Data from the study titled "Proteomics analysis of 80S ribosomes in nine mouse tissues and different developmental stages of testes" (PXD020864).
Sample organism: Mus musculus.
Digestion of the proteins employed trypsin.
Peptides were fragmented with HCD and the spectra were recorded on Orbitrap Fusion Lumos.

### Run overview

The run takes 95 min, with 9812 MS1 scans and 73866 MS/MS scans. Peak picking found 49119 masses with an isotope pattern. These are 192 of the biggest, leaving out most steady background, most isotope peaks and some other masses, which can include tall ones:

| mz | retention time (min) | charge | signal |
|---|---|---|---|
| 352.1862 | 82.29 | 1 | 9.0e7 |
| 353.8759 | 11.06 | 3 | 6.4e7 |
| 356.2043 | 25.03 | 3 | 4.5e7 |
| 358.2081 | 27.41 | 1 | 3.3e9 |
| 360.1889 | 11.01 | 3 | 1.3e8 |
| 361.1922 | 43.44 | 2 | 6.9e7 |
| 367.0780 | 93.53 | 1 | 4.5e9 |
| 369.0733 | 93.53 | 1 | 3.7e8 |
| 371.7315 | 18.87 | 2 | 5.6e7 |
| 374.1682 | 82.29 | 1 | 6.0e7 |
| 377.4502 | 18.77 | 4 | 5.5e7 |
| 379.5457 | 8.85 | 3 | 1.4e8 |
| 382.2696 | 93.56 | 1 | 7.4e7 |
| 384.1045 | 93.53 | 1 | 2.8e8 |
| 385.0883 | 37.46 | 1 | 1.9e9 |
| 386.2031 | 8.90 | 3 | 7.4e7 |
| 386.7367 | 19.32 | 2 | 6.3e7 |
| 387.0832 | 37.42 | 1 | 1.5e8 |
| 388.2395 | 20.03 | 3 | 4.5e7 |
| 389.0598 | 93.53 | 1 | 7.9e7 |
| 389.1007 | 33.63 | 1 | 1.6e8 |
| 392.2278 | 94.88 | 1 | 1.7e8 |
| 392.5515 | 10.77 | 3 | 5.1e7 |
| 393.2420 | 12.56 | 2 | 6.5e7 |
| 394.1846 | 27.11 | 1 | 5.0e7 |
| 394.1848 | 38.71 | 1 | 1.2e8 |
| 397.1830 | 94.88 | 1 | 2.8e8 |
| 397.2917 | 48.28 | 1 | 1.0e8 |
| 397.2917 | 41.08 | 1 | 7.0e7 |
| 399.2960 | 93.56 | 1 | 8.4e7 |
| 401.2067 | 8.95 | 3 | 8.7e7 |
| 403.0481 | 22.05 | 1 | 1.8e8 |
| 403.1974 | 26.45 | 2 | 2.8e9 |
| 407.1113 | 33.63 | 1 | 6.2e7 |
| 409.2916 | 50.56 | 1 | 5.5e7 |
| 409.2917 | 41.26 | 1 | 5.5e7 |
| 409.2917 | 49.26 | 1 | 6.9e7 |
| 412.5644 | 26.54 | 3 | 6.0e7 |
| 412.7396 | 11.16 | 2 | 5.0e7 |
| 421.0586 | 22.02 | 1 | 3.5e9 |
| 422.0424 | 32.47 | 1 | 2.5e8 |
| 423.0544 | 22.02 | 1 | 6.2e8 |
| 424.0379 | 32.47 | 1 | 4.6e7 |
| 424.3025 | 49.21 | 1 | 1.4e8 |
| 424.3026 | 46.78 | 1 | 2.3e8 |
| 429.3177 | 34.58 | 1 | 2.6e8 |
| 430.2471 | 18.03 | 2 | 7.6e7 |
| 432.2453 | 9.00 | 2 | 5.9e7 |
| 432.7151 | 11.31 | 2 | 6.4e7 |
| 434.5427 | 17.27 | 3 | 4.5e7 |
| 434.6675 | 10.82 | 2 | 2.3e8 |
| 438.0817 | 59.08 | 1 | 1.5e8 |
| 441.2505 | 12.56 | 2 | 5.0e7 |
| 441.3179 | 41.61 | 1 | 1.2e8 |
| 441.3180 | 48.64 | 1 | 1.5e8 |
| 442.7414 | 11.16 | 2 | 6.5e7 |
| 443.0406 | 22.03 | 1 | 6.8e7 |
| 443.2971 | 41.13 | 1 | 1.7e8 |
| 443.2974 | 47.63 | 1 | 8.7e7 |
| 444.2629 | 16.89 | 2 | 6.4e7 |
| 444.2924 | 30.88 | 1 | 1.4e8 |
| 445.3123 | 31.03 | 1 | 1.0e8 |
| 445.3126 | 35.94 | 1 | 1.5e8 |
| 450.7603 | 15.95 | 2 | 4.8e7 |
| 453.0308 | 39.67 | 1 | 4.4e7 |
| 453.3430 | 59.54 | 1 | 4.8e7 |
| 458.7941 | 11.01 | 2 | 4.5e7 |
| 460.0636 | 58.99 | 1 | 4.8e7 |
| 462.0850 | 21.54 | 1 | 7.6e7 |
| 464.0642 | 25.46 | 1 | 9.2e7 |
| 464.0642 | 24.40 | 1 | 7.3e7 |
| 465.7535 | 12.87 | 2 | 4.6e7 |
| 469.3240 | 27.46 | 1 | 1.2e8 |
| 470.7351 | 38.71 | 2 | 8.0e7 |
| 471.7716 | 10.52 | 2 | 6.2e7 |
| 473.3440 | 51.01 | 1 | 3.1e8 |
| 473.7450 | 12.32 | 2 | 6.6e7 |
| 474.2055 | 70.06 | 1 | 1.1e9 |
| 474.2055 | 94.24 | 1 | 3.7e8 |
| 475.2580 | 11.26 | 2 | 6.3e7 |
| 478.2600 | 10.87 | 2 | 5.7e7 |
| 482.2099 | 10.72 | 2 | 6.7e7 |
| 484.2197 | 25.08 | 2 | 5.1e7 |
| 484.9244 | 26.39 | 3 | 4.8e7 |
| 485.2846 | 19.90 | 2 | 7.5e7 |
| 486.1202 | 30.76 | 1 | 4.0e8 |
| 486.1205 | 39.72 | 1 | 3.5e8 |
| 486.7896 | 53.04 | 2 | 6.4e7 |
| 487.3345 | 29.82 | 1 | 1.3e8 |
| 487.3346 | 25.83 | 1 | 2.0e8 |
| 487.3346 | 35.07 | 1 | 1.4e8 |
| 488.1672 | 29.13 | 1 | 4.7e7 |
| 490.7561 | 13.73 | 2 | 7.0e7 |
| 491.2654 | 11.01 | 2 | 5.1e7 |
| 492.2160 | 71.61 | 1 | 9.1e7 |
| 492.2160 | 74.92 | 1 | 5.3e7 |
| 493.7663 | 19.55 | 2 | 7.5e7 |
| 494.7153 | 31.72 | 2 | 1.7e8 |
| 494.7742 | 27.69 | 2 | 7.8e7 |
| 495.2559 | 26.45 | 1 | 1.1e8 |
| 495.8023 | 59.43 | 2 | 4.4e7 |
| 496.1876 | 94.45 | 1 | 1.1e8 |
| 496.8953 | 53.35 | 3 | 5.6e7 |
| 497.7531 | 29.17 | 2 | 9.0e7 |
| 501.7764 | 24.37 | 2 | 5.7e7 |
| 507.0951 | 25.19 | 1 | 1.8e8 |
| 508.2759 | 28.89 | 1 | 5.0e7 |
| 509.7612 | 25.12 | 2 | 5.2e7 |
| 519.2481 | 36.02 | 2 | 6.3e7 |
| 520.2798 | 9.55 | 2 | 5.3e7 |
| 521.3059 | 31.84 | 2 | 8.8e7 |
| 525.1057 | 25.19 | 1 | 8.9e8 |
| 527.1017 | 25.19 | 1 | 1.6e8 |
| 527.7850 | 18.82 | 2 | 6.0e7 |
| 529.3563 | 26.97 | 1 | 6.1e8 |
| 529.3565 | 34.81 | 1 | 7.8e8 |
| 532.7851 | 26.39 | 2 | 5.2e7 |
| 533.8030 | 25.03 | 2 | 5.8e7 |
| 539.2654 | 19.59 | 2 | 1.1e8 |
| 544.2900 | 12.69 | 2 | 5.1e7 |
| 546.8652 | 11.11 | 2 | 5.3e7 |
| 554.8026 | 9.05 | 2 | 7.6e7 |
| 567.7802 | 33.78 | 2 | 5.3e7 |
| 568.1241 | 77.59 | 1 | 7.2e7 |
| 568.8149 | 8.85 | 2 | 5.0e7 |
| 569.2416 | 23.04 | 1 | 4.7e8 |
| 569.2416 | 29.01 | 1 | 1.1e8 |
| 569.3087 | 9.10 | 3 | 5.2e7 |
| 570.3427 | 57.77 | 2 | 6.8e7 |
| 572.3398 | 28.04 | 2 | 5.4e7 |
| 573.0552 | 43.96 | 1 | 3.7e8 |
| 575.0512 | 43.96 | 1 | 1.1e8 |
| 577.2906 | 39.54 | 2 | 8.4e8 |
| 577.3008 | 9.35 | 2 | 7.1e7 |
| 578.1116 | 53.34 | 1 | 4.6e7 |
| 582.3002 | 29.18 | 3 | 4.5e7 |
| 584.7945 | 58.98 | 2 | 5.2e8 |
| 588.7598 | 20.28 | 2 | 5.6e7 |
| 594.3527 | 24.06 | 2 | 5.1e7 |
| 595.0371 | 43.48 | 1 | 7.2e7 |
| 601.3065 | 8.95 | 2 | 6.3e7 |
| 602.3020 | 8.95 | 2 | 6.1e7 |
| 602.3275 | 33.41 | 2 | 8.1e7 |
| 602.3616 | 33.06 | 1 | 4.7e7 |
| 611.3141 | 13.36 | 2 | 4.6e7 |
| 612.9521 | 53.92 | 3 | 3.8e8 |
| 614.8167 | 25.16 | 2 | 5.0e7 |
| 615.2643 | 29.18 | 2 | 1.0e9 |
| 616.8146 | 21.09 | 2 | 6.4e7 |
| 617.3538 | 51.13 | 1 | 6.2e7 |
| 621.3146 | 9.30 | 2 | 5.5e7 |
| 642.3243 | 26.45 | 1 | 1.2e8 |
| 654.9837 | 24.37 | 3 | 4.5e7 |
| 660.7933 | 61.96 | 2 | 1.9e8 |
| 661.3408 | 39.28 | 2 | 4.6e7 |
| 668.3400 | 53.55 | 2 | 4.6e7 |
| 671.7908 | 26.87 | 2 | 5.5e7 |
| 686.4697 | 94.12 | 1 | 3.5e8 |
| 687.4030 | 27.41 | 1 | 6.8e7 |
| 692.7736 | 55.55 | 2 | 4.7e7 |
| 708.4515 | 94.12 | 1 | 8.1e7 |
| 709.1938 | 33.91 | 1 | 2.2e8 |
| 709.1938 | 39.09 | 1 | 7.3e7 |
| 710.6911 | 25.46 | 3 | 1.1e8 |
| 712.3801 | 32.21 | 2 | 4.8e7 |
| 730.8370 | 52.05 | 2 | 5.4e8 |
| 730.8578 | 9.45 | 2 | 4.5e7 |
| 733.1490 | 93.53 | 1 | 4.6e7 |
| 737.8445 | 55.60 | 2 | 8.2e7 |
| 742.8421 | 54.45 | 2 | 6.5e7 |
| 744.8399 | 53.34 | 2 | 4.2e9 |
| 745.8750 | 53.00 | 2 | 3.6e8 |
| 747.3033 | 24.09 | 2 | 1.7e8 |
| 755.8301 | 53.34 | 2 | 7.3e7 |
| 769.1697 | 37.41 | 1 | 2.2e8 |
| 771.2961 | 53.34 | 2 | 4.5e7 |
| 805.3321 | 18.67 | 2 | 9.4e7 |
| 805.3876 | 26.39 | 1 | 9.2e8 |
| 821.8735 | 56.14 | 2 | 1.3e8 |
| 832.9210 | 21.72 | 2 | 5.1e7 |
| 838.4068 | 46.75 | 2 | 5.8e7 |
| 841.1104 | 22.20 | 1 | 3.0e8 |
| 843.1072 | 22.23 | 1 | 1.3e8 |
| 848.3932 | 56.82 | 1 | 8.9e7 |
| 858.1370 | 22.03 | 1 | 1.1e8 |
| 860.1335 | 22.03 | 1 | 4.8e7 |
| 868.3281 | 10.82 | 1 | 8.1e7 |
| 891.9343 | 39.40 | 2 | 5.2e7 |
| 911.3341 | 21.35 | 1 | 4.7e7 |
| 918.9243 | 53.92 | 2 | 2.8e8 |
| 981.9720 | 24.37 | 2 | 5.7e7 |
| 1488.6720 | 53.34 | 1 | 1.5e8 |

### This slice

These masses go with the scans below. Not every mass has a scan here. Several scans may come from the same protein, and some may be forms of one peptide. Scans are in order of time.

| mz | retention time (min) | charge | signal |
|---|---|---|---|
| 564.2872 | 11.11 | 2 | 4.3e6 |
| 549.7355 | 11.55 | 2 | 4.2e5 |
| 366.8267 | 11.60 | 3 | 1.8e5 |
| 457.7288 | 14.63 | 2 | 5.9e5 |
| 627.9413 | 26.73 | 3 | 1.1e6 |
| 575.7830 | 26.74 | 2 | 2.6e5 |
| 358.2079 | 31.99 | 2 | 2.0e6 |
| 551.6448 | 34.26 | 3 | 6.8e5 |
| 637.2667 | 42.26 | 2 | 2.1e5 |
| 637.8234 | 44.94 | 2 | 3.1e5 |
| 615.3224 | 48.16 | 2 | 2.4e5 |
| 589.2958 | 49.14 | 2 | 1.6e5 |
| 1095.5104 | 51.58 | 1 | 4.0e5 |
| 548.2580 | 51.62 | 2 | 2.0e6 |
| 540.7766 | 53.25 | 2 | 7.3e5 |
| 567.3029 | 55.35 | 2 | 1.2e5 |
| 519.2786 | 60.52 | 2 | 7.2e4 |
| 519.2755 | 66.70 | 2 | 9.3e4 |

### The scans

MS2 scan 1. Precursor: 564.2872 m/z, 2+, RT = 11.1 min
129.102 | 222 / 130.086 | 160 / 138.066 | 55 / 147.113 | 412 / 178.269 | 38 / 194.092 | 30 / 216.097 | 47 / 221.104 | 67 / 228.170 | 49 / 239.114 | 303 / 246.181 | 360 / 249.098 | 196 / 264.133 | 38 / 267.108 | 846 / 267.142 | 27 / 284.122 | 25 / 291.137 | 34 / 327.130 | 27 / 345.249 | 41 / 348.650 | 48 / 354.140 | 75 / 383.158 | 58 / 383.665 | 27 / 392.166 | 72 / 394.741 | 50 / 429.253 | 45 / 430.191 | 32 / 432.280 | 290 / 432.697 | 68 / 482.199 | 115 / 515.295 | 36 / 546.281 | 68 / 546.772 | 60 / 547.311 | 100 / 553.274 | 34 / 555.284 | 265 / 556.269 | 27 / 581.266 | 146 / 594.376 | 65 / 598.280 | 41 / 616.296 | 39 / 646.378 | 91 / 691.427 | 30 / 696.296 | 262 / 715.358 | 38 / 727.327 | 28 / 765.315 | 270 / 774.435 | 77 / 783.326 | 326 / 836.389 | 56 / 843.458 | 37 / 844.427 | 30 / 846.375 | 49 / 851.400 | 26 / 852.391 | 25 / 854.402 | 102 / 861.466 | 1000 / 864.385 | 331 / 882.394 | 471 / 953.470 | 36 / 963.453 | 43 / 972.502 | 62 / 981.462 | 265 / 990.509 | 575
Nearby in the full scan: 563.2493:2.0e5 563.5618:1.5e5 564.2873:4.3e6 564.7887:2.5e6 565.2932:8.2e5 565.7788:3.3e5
Sequence: HESQVDSVVK, very high, 99%
What each peak is: y1 = 147.113 | y2 = 246.181 | y3 = 345.249 | y4 = 432.280 | y5 = 547.311 | y6 = 646.378 | y7 = 774.435 | y8 = 861.466 | y9 = 990.509 | b2 = 267.108 | b3 = 354.140 | b4 = 482.199 | b5 = 581.266 | b5²⁺ = 291.137 | b6 = 696.296 | b6²⁺ = 348.650 | b7 = 783.326 | b7²⁺ = 392.166 | b8 = 882.394 | b9 = 981.462 | y1-H2O = 129.102 | y1-NH3 = 130.086 | y2-H2O = 228.170 | y8-H2O = 843.458 | y9-H2O = 972.502 | b2-H2O = 249.098 | b7-H2O = 765.315 | b7-H2O²⁺ = 383.158 | b8-H2O = 864.385 | b8-H2O²⁺ = 432.697 | b9-H2O = 963.453 | a2 = 239.114 | a5 = 553.274 | a8 = 854.402 | a9 = 953.470 | p-H2O²⁺ = 555.284 | int(SQ) = 216.097 | int(SQVD) = 430.191

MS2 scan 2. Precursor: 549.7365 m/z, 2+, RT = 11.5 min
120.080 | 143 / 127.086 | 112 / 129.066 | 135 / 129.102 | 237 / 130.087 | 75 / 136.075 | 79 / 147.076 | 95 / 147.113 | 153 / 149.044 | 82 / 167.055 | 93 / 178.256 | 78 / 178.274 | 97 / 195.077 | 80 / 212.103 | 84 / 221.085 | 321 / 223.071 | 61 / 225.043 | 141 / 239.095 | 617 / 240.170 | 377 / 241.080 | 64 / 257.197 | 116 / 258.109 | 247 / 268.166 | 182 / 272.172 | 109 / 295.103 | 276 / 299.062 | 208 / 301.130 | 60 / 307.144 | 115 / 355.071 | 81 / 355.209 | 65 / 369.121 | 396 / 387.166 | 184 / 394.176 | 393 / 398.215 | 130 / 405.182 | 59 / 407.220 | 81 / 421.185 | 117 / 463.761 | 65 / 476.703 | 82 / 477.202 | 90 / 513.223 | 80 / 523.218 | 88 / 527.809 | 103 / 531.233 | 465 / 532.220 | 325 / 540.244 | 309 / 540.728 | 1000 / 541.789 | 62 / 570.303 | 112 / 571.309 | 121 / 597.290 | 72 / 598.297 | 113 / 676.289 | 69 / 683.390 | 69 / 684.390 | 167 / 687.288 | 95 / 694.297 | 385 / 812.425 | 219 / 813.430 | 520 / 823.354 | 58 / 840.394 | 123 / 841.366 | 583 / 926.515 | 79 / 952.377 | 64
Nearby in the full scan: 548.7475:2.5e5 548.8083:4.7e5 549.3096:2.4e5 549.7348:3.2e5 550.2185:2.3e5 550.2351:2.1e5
Sequence: EQFYHSC(cam)K, very high, 99%
What each peak is: y1 = 147.113 | y2 = 307.144 | y3 = 394.176 | y4 = 531.233 | y5 = 694.297 | y6 = 841.366 | y6²⁺ = 421.185 | b2 = 258.109 | b3 = 405.182 | b7 = 952.377 | y1-H2O = 129.102 | y1-NH3 = 130.087 | y4-H2O = 513.223 | y5-H2O = 676.289 | y6-H2O = 823.354 | y7-NH3²⁺ = 476.703 | b2-NH3 = 241.080 | b3-H2O = 387.166 | b5-H2O = 687.288 | p-H2O²⁺ = 540.728 | imm F = 120.080 | imm Y = 136.075 | y7-NH3²⁺ 13C = 477.202

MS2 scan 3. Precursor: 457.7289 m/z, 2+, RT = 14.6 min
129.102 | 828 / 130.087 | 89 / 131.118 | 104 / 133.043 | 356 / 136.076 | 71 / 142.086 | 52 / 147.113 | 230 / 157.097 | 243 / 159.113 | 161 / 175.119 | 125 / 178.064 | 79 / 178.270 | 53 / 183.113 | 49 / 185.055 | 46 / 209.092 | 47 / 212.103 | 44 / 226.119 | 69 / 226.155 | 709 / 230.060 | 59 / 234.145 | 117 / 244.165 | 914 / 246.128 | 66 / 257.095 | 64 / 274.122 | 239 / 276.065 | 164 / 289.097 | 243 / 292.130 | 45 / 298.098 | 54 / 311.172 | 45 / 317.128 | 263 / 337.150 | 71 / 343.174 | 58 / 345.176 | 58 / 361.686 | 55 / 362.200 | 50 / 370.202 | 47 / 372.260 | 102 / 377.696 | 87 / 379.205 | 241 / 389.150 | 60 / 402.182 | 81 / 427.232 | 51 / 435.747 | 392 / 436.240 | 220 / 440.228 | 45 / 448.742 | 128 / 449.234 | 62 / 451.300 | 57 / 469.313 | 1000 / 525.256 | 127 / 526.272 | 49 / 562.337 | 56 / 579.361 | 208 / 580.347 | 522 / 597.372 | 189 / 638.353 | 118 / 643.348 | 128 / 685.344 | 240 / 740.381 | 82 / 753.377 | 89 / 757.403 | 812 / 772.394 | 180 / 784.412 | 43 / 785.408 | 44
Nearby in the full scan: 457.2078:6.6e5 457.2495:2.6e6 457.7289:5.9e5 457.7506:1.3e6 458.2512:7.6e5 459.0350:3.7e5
Sequence: (carb)-SVC(cam)HLQK, very low, 25%; or another sequence or form, moderate, 75%
What each peak is: y1 = 147.113 | y5 = 685.344 | y5²⁺ = 343.174 | y6 = 784.412 | y1-H2O = 129.102 | y1-NH3 = 130.087 | b2-H2O = 212.103 | imm C(cam) = 133.043

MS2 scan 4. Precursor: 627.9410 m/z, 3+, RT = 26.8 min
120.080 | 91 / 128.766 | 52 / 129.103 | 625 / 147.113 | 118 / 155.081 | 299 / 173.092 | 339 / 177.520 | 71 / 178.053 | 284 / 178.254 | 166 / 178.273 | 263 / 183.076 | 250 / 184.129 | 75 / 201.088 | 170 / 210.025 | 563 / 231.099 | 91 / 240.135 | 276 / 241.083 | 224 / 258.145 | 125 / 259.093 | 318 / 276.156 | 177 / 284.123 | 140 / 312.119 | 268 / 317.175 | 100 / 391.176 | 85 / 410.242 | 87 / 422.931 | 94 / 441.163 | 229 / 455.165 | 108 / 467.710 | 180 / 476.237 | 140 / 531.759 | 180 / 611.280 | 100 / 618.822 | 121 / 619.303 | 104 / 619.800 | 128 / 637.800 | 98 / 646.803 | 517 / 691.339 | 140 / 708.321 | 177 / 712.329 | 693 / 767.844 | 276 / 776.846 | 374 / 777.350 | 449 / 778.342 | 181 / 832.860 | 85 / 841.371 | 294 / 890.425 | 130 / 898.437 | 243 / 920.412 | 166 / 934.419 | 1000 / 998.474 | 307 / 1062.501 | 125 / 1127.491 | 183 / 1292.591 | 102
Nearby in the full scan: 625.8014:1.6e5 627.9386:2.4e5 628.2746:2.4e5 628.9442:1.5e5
Sequence: EAEEMTEKPEMTAEEK, very high, 99%
What each peak is: y1 = 147.113 | y2 = 276.156 | y4 = 476.237 | y6 = 708.321 | y8 = 934.419 | y8²⁺ = 467.710 | y9 = 1062.501 | y9²⁺ = 531.759 | y11 = 1292.591 | y11²⁺ = 646.803 | y12²⁺ = 712.329 | y13²⁺ = 776.846 | y14²⁺ = 841.371 | b2 = 201.088 | y1-H2O = 129.103 | y2-H2O = 258.145 | y11-H2O²⁺ = 637.800 | y13-H2O²⁺ = 767.844 | y14-NH3²⁺ = 832.860 | b2-H2O = 183.076 | b3-H2O = 312.119 | b4-H2O = 441.163 | a2 = 173.092 | int(TE) = 231.099 | int(EE-H2O) = 241.083 | int(EE) = 259.093 | y13²⁺ 13C = 777.350

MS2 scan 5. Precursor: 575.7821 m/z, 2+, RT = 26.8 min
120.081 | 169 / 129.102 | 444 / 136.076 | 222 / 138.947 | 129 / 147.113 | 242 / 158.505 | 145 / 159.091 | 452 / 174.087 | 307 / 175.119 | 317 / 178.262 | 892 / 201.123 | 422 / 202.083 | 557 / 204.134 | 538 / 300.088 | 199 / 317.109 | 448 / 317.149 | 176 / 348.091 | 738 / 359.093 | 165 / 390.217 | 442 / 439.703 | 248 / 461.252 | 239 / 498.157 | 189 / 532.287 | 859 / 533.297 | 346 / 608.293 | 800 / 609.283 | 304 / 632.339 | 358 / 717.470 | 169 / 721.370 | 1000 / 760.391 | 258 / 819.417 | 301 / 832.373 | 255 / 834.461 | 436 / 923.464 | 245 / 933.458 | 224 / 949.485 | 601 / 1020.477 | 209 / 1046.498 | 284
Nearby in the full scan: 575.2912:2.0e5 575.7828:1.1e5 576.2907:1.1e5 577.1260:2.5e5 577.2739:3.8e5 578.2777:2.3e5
Sequence: NSDILSSTEGK, very high, 99%
What each peak is: y1 = 147.113 | y2 = 204.134 | y6 = 608.293 | y7 = 721.370 | y8 = 834.461 | y9 = 949.485 | b2 = 202.083 | b3 = 317.109 | y1-H2O = 129.102 | a2 = 174.087

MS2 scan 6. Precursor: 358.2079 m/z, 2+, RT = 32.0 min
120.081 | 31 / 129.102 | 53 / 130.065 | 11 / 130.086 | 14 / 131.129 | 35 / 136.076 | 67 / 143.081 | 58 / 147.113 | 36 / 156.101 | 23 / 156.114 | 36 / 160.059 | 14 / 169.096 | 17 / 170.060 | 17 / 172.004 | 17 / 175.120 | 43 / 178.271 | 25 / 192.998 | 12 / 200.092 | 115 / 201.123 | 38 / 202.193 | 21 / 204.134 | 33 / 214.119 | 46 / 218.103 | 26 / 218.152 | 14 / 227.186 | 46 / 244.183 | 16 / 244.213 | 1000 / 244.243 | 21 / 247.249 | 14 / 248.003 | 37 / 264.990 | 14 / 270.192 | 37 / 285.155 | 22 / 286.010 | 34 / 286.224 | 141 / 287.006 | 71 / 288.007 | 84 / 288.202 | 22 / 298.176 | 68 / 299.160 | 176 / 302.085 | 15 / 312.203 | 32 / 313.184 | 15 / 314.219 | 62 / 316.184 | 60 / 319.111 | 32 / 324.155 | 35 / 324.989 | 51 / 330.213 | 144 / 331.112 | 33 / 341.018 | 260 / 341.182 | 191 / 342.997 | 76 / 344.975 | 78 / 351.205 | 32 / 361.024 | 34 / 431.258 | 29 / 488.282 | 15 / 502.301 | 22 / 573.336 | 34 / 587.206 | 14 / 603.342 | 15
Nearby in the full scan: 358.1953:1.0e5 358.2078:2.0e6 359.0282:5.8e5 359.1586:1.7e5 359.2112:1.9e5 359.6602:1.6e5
Sequence: (carb)-VAAVNAK, low, 40%; or another sequence or form, low, 60%
What each peak is: y1 = 147.113 | y2 = 218.152 | y4 = 431.258 | y5 = 502.301 | y6 = 573.336 | b1 = 143.081 | b2 = 214.119 | b3 = 285.155 | y1-H2O = 129.102 | y1-NH3 = 130.086 | y2-NH3 = 201.123

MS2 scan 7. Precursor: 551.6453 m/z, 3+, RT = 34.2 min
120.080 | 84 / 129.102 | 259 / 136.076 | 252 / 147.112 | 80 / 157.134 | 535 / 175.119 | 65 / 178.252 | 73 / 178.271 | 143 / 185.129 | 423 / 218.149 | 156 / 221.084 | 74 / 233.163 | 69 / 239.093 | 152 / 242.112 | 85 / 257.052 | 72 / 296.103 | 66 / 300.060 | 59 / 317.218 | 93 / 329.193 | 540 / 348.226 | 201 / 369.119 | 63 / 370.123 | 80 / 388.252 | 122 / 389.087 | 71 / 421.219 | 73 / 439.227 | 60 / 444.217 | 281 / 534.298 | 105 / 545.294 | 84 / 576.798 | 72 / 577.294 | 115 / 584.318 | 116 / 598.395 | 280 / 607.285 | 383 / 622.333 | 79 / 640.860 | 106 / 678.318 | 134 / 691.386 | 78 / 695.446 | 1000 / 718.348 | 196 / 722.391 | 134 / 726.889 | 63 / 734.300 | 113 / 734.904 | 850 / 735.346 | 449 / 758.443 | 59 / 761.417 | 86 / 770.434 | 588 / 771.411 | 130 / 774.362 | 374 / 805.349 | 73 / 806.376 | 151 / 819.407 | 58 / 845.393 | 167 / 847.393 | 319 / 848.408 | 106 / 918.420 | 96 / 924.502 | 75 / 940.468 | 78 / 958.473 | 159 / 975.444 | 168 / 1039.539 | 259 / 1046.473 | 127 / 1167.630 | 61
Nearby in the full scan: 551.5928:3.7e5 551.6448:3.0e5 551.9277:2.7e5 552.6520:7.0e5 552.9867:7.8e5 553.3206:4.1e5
Sequence: IASTLKDNDPPIAVAK, very high, 99%
What each peak is: y1 = 147.112 | y2 = 218.149 | y3 = 317.218 | y4 = 388.252 | y6 = 598.395 | y7 = 695.446 | y7²⁺ = 348.226 | y9 = 924.502 | y10 = 1039.539 | y11 = 1167.630 | y11²⁺ = 584.318 | y12²⁺ = 640.860 | y13²⁺ = 691.386 | y14²⁺ = 734.904 | y15²⁺ = 770.434 | b2 = 185.129 | b9 = 958.473 | b11²⁺ = 576.798 | y1-H2O = 129.102 | y15-H2O²⁺ = 761.417 | b9-H2O = 940.468 | a2 = 157.134
Another precursor seems to contribute: IFRDGEEAGAYDGPR [z=3] - y1 = 175.119 | y3 = 329.193 | y4 = 444.217 | y5 = 607.285 | y6 = 678.318 | b6 = 718.348 | y8 = 806.376 | b7 = 847.393 | b9 = 975.444

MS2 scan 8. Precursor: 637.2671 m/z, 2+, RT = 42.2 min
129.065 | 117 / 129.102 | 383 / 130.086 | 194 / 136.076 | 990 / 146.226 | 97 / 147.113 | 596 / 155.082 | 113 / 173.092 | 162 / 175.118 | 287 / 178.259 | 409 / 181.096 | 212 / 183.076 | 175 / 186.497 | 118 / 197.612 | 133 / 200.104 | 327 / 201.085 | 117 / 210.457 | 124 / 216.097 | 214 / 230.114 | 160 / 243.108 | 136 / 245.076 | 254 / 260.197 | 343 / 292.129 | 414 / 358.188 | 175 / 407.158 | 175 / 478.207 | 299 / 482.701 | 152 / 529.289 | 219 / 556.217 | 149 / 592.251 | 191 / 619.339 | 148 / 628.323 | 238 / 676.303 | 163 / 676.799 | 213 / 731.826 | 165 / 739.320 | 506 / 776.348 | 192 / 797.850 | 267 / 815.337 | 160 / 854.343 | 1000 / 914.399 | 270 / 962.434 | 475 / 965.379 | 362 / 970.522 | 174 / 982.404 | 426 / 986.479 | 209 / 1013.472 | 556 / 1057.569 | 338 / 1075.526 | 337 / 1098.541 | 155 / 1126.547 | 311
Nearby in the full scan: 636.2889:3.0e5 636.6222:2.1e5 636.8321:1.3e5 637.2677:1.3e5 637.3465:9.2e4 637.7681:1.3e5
Sequence: GAYQDFNGMDR, very high, 99%
What each peak is: y1 = 175.118 | y4 = 478.207 | y5 = 592.251 | y6 = 739.320 | y7 = 854.343 | y8 = 982.404 | b2 = 129.065 | b3 = 292.129 | y8-NH3 = 965.379 | y8-H2O²⁺ = 482.701 | int(YQD) = 407.158 | imm Y = 136.076

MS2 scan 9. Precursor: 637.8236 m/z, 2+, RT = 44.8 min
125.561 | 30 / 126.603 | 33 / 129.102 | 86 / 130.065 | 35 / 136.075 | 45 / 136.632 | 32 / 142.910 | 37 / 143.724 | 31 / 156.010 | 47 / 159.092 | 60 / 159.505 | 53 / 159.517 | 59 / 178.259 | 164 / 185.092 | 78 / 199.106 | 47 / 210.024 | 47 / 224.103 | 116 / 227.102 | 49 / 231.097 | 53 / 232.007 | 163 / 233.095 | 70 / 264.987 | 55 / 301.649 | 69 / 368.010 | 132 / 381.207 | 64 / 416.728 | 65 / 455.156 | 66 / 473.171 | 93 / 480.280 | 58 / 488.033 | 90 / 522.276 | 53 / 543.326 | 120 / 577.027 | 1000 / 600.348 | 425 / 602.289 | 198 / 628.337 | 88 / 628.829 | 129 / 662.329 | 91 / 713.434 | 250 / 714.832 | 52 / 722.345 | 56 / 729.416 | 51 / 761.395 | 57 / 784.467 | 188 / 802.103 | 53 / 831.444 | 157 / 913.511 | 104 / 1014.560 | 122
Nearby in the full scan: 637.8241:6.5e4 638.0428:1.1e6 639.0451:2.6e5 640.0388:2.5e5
Sequence: EMTEALGPGTIR, very high, 99%
What each peak is: y5 = 543.326 | y6 = 600.348 | y7 = 713.434 | y8 = 784.467 | y9 = 913.511 | y10 = 1014.560 | b4-H2O = 473.171 | a2 = 233.095

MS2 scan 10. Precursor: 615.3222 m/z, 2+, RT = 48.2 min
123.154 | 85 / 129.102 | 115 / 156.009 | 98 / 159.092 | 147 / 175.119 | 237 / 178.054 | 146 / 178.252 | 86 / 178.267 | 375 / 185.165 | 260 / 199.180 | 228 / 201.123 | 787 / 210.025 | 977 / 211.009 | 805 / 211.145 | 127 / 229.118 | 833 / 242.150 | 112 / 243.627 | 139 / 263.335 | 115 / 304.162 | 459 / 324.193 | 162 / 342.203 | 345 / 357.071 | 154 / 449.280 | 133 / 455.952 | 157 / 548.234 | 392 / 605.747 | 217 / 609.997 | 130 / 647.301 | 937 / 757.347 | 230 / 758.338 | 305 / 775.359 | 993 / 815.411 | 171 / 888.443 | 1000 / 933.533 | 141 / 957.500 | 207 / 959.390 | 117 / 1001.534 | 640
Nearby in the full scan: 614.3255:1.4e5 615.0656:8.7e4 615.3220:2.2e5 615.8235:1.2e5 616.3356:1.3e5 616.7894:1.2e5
Sequence: EVLLQVEDER, very high, 99%
What each peak is: y1 = 175.119 | y2 = 304.162 | y4 = 548.234 | y5 = 647.301 | y6 = 775.359 | y7 = 888.443 | y8 = 1001.534 | b2 = 229.118 | b3 = 342.203 | y6-H2O = 757.347 | y6-NH3 = 758.338 | b3-H2O = 324.193 | a2 = 201.123 | int(LQ) = 242.150

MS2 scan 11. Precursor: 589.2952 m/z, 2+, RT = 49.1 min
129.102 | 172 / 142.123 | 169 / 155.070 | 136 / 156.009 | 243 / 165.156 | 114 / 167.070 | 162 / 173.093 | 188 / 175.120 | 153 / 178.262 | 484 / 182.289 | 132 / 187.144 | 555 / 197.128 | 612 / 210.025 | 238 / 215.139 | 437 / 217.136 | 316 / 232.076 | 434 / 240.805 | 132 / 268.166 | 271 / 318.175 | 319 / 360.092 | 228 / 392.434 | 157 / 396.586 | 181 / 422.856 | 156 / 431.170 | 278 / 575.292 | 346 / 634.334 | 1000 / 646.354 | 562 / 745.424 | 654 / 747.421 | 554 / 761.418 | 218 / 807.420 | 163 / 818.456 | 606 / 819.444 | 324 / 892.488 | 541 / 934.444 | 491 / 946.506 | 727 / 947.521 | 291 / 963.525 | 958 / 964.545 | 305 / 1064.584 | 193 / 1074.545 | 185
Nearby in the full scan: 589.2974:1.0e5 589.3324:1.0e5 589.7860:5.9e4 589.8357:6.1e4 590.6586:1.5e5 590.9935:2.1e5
Sequence: AC(cam)QALGAMLSR, very high, 99%
What each peak is: y1 = 175.120 | y6 = 634.334 | y7 = 747.421 | y8 = 818.456 | y9 = 946.506 | b2 = 232.076 | b4 = 431.170
Another precursor seems to contribute: LTAFVNTLNGK [z=2] - b2 = 215.139 | y3 = 318.175 | b6 = 646.354 | y7 = 745.424 | y8 = 892.488 | y9 = 963.525

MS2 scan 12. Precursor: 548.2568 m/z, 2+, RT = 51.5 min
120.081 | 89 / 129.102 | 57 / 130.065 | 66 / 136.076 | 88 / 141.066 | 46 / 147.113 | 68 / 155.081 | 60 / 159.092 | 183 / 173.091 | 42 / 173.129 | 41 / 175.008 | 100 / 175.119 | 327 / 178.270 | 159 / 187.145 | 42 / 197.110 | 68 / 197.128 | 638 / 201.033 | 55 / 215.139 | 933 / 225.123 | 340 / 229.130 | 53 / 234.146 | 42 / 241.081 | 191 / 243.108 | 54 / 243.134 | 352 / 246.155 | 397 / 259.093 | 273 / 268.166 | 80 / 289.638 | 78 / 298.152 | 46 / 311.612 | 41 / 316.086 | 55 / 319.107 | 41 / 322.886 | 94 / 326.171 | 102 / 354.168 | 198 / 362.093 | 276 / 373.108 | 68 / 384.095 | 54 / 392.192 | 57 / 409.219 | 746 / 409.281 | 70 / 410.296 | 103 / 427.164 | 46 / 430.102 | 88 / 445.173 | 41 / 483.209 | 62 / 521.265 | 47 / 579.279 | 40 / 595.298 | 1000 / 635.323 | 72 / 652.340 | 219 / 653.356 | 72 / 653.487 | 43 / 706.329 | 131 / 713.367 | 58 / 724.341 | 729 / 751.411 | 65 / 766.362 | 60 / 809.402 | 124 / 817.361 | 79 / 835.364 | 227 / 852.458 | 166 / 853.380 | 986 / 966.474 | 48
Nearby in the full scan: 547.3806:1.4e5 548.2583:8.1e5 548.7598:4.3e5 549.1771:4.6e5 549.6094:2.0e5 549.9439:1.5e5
Sequence: ELEEWYAR, very high, 99%
What each peak is: y1 = 175.119 | y2 = 246.155 | y3 = 409.219 | y4 = 595.298 | y4²⁺ = 298.152 | y5 = 724.341 | y6 = 853.380 | y7 = 966.474 | b2 = 243.134 | y2-NH3 = 229.130 | y3-NH3 = 392.192 | y4-NH3²⁺ = 289.638 | y5-H2O = 706.329 | y6-H2O = 835.364 | b2-H2O = 225.123 | b3-H2O = 354.168 | b4-H2O = 483.209 | a2 = 215.139 | int(EE-H2O) = 241.081 | int(EE) = 259.093 | int(EEW-H2O) = 427.164 | int(EEW) = 445.173 | imm Y = 136.076 | imm W = 159.092

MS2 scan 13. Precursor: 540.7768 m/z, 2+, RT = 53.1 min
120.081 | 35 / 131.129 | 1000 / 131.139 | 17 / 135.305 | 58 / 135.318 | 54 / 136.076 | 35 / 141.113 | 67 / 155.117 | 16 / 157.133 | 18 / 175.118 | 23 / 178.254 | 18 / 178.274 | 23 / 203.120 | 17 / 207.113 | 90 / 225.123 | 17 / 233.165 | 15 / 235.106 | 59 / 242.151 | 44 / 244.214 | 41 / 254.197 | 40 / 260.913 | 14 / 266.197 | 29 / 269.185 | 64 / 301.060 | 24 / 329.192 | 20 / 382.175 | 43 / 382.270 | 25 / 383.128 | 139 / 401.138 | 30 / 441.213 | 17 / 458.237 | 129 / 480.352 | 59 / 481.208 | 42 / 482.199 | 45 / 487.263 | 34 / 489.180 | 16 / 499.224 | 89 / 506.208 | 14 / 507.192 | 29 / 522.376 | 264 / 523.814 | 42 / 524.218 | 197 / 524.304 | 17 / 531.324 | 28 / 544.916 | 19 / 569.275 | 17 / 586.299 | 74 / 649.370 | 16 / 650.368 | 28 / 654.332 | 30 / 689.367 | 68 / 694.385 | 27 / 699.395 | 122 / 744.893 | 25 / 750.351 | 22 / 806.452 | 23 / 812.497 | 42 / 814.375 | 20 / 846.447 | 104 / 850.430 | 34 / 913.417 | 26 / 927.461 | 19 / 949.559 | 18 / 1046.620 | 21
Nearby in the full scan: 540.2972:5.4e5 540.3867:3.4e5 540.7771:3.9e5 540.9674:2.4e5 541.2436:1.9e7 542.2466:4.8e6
Sequence: SFFLQPGER, very high, 99%
What each peak is: y1 = 175.118 | y4 = 458.237 | y5 = 586.299 | y7 = 846.447 | b2 = 235.106 | b3 = 382.175 | y4-NH3 = 441.213 | y5-NH3 = 569.275 | a2 = 207.113 | imm F = 120.081
Another precursor seems to contribute: LQMEAPHIIVGTPGR [z=3] - b2 = 242.151 | y3 = 329.192 | y5 = 487.263 | y8 = 812.497 | y9 = 949.559

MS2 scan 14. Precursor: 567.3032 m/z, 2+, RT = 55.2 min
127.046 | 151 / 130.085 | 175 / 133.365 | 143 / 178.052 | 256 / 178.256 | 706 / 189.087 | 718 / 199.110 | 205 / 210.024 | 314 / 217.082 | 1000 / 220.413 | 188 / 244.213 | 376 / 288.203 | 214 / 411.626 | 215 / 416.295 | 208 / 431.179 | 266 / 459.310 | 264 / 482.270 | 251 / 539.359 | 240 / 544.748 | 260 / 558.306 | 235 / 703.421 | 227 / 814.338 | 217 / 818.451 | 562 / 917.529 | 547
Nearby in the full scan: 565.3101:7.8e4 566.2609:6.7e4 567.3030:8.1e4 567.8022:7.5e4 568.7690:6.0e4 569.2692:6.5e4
Sequence: SEVDMLK(carb)IR, high, 90%
What each peak is: y2 = 288.203 | y3 = 459.310 | y5 = 703.421 | y6 = 818.451 | y7 = 917.529 | b2 = 217.082 | b4 = 431.179 | a2 = 189.087 | p-H2O²⁺ = 558.306

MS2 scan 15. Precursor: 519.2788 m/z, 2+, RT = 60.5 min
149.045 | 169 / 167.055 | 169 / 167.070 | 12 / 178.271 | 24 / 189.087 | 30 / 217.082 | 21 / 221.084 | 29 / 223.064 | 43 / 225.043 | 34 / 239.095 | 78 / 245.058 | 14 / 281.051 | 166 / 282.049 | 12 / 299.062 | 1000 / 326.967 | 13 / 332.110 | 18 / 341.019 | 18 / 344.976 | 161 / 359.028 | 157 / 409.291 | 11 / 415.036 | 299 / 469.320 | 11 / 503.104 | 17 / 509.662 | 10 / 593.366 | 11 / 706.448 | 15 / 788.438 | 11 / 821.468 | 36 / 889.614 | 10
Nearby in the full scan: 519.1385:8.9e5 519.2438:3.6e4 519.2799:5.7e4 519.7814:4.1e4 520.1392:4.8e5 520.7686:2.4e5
Sequence: SEDIVSFIK, high, 90%
What each peak is: y5 = 593.366 | y6 = 706.448 | y7 = 821.468 | b2 = 217.082 | b3 = 332.110 | a2 = 189.087

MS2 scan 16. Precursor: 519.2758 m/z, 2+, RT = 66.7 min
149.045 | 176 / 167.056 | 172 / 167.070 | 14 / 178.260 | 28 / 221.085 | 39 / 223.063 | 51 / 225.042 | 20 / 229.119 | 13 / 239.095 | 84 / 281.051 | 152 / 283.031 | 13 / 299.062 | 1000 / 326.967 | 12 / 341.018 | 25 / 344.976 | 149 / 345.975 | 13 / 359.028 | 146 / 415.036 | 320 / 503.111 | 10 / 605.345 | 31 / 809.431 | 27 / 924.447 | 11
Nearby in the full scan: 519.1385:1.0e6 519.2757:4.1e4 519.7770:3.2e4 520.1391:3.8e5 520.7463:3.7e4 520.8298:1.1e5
Sequence: LDGFSVLMR, high, 90%
What each peak is: y5 = 605.345 | y7 = 809.431 | y8 = 924.447 | b2 = 229.119

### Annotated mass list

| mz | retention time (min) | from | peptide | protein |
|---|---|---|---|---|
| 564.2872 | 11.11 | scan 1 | HESQVDSVVK | Reep5 |
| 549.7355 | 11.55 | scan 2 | EQFYHSC(cam)K | Cdk5rap3 |
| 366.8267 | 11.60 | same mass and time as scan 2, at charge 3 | EQFYHSC(cam)K | Cdk5rap3 |
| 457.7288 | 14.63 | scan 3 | (carb)-SVC(cam)HLQK (only a guess) | Anxa2, if the peptide is right |
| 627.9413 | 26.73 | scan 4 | EAEEMTEKPEMTAEEK | Cfap36 |
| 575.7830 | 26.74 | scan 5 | NSDILSSTEGK | Dnah8 |
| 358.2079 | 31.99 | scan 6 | (carb)-VAAVNAK (only a guess) | Ttn, if the peptide is right |
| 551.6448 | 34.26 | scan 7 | IASTLKDNDPPIAVAK | Pdia4 |
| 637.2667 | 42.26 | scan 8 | GAYQDFNGMDR | Znf326 |
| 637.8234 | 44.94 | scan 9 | EMTEALGPGTIR | Mvp |
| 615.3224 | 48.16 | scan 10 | EVLLQVEDER | Myh11 |
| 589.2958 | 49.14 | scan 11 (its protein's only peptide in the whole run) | AC(cam)QALGAMLSR | Nelfcd (rests on one peptide) |
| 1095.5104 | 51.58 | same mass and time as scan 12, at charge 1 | ELEEWYAR | Clta |
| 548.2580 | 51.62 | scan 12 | ELEEWYAR | Clta |
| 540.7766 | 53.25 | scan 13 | SFFLQPGER | Mvp |
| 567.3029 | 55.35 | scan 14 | SEVDMLK(carb)IR | Anxa2 |
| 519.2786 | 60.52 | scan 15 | SEDIVSFIK | Dnah8 |
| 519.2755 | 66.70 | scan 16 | LDGFSVLMR | Hspbp1 |

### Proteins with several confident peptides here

- Scans 5 and 15: 2 peptides of Dynein axonemal heavy chain 8 (Dnah8, Q91XQ0). These scans cover residues 781-791 and 1118-1126 of its 4731 residues.
- Scans 9 and 13: 2 peptides of Major vault protein (Mvp, Q9EQK5). These scans cover residues 307-315 and 797-808 of its 861 residues.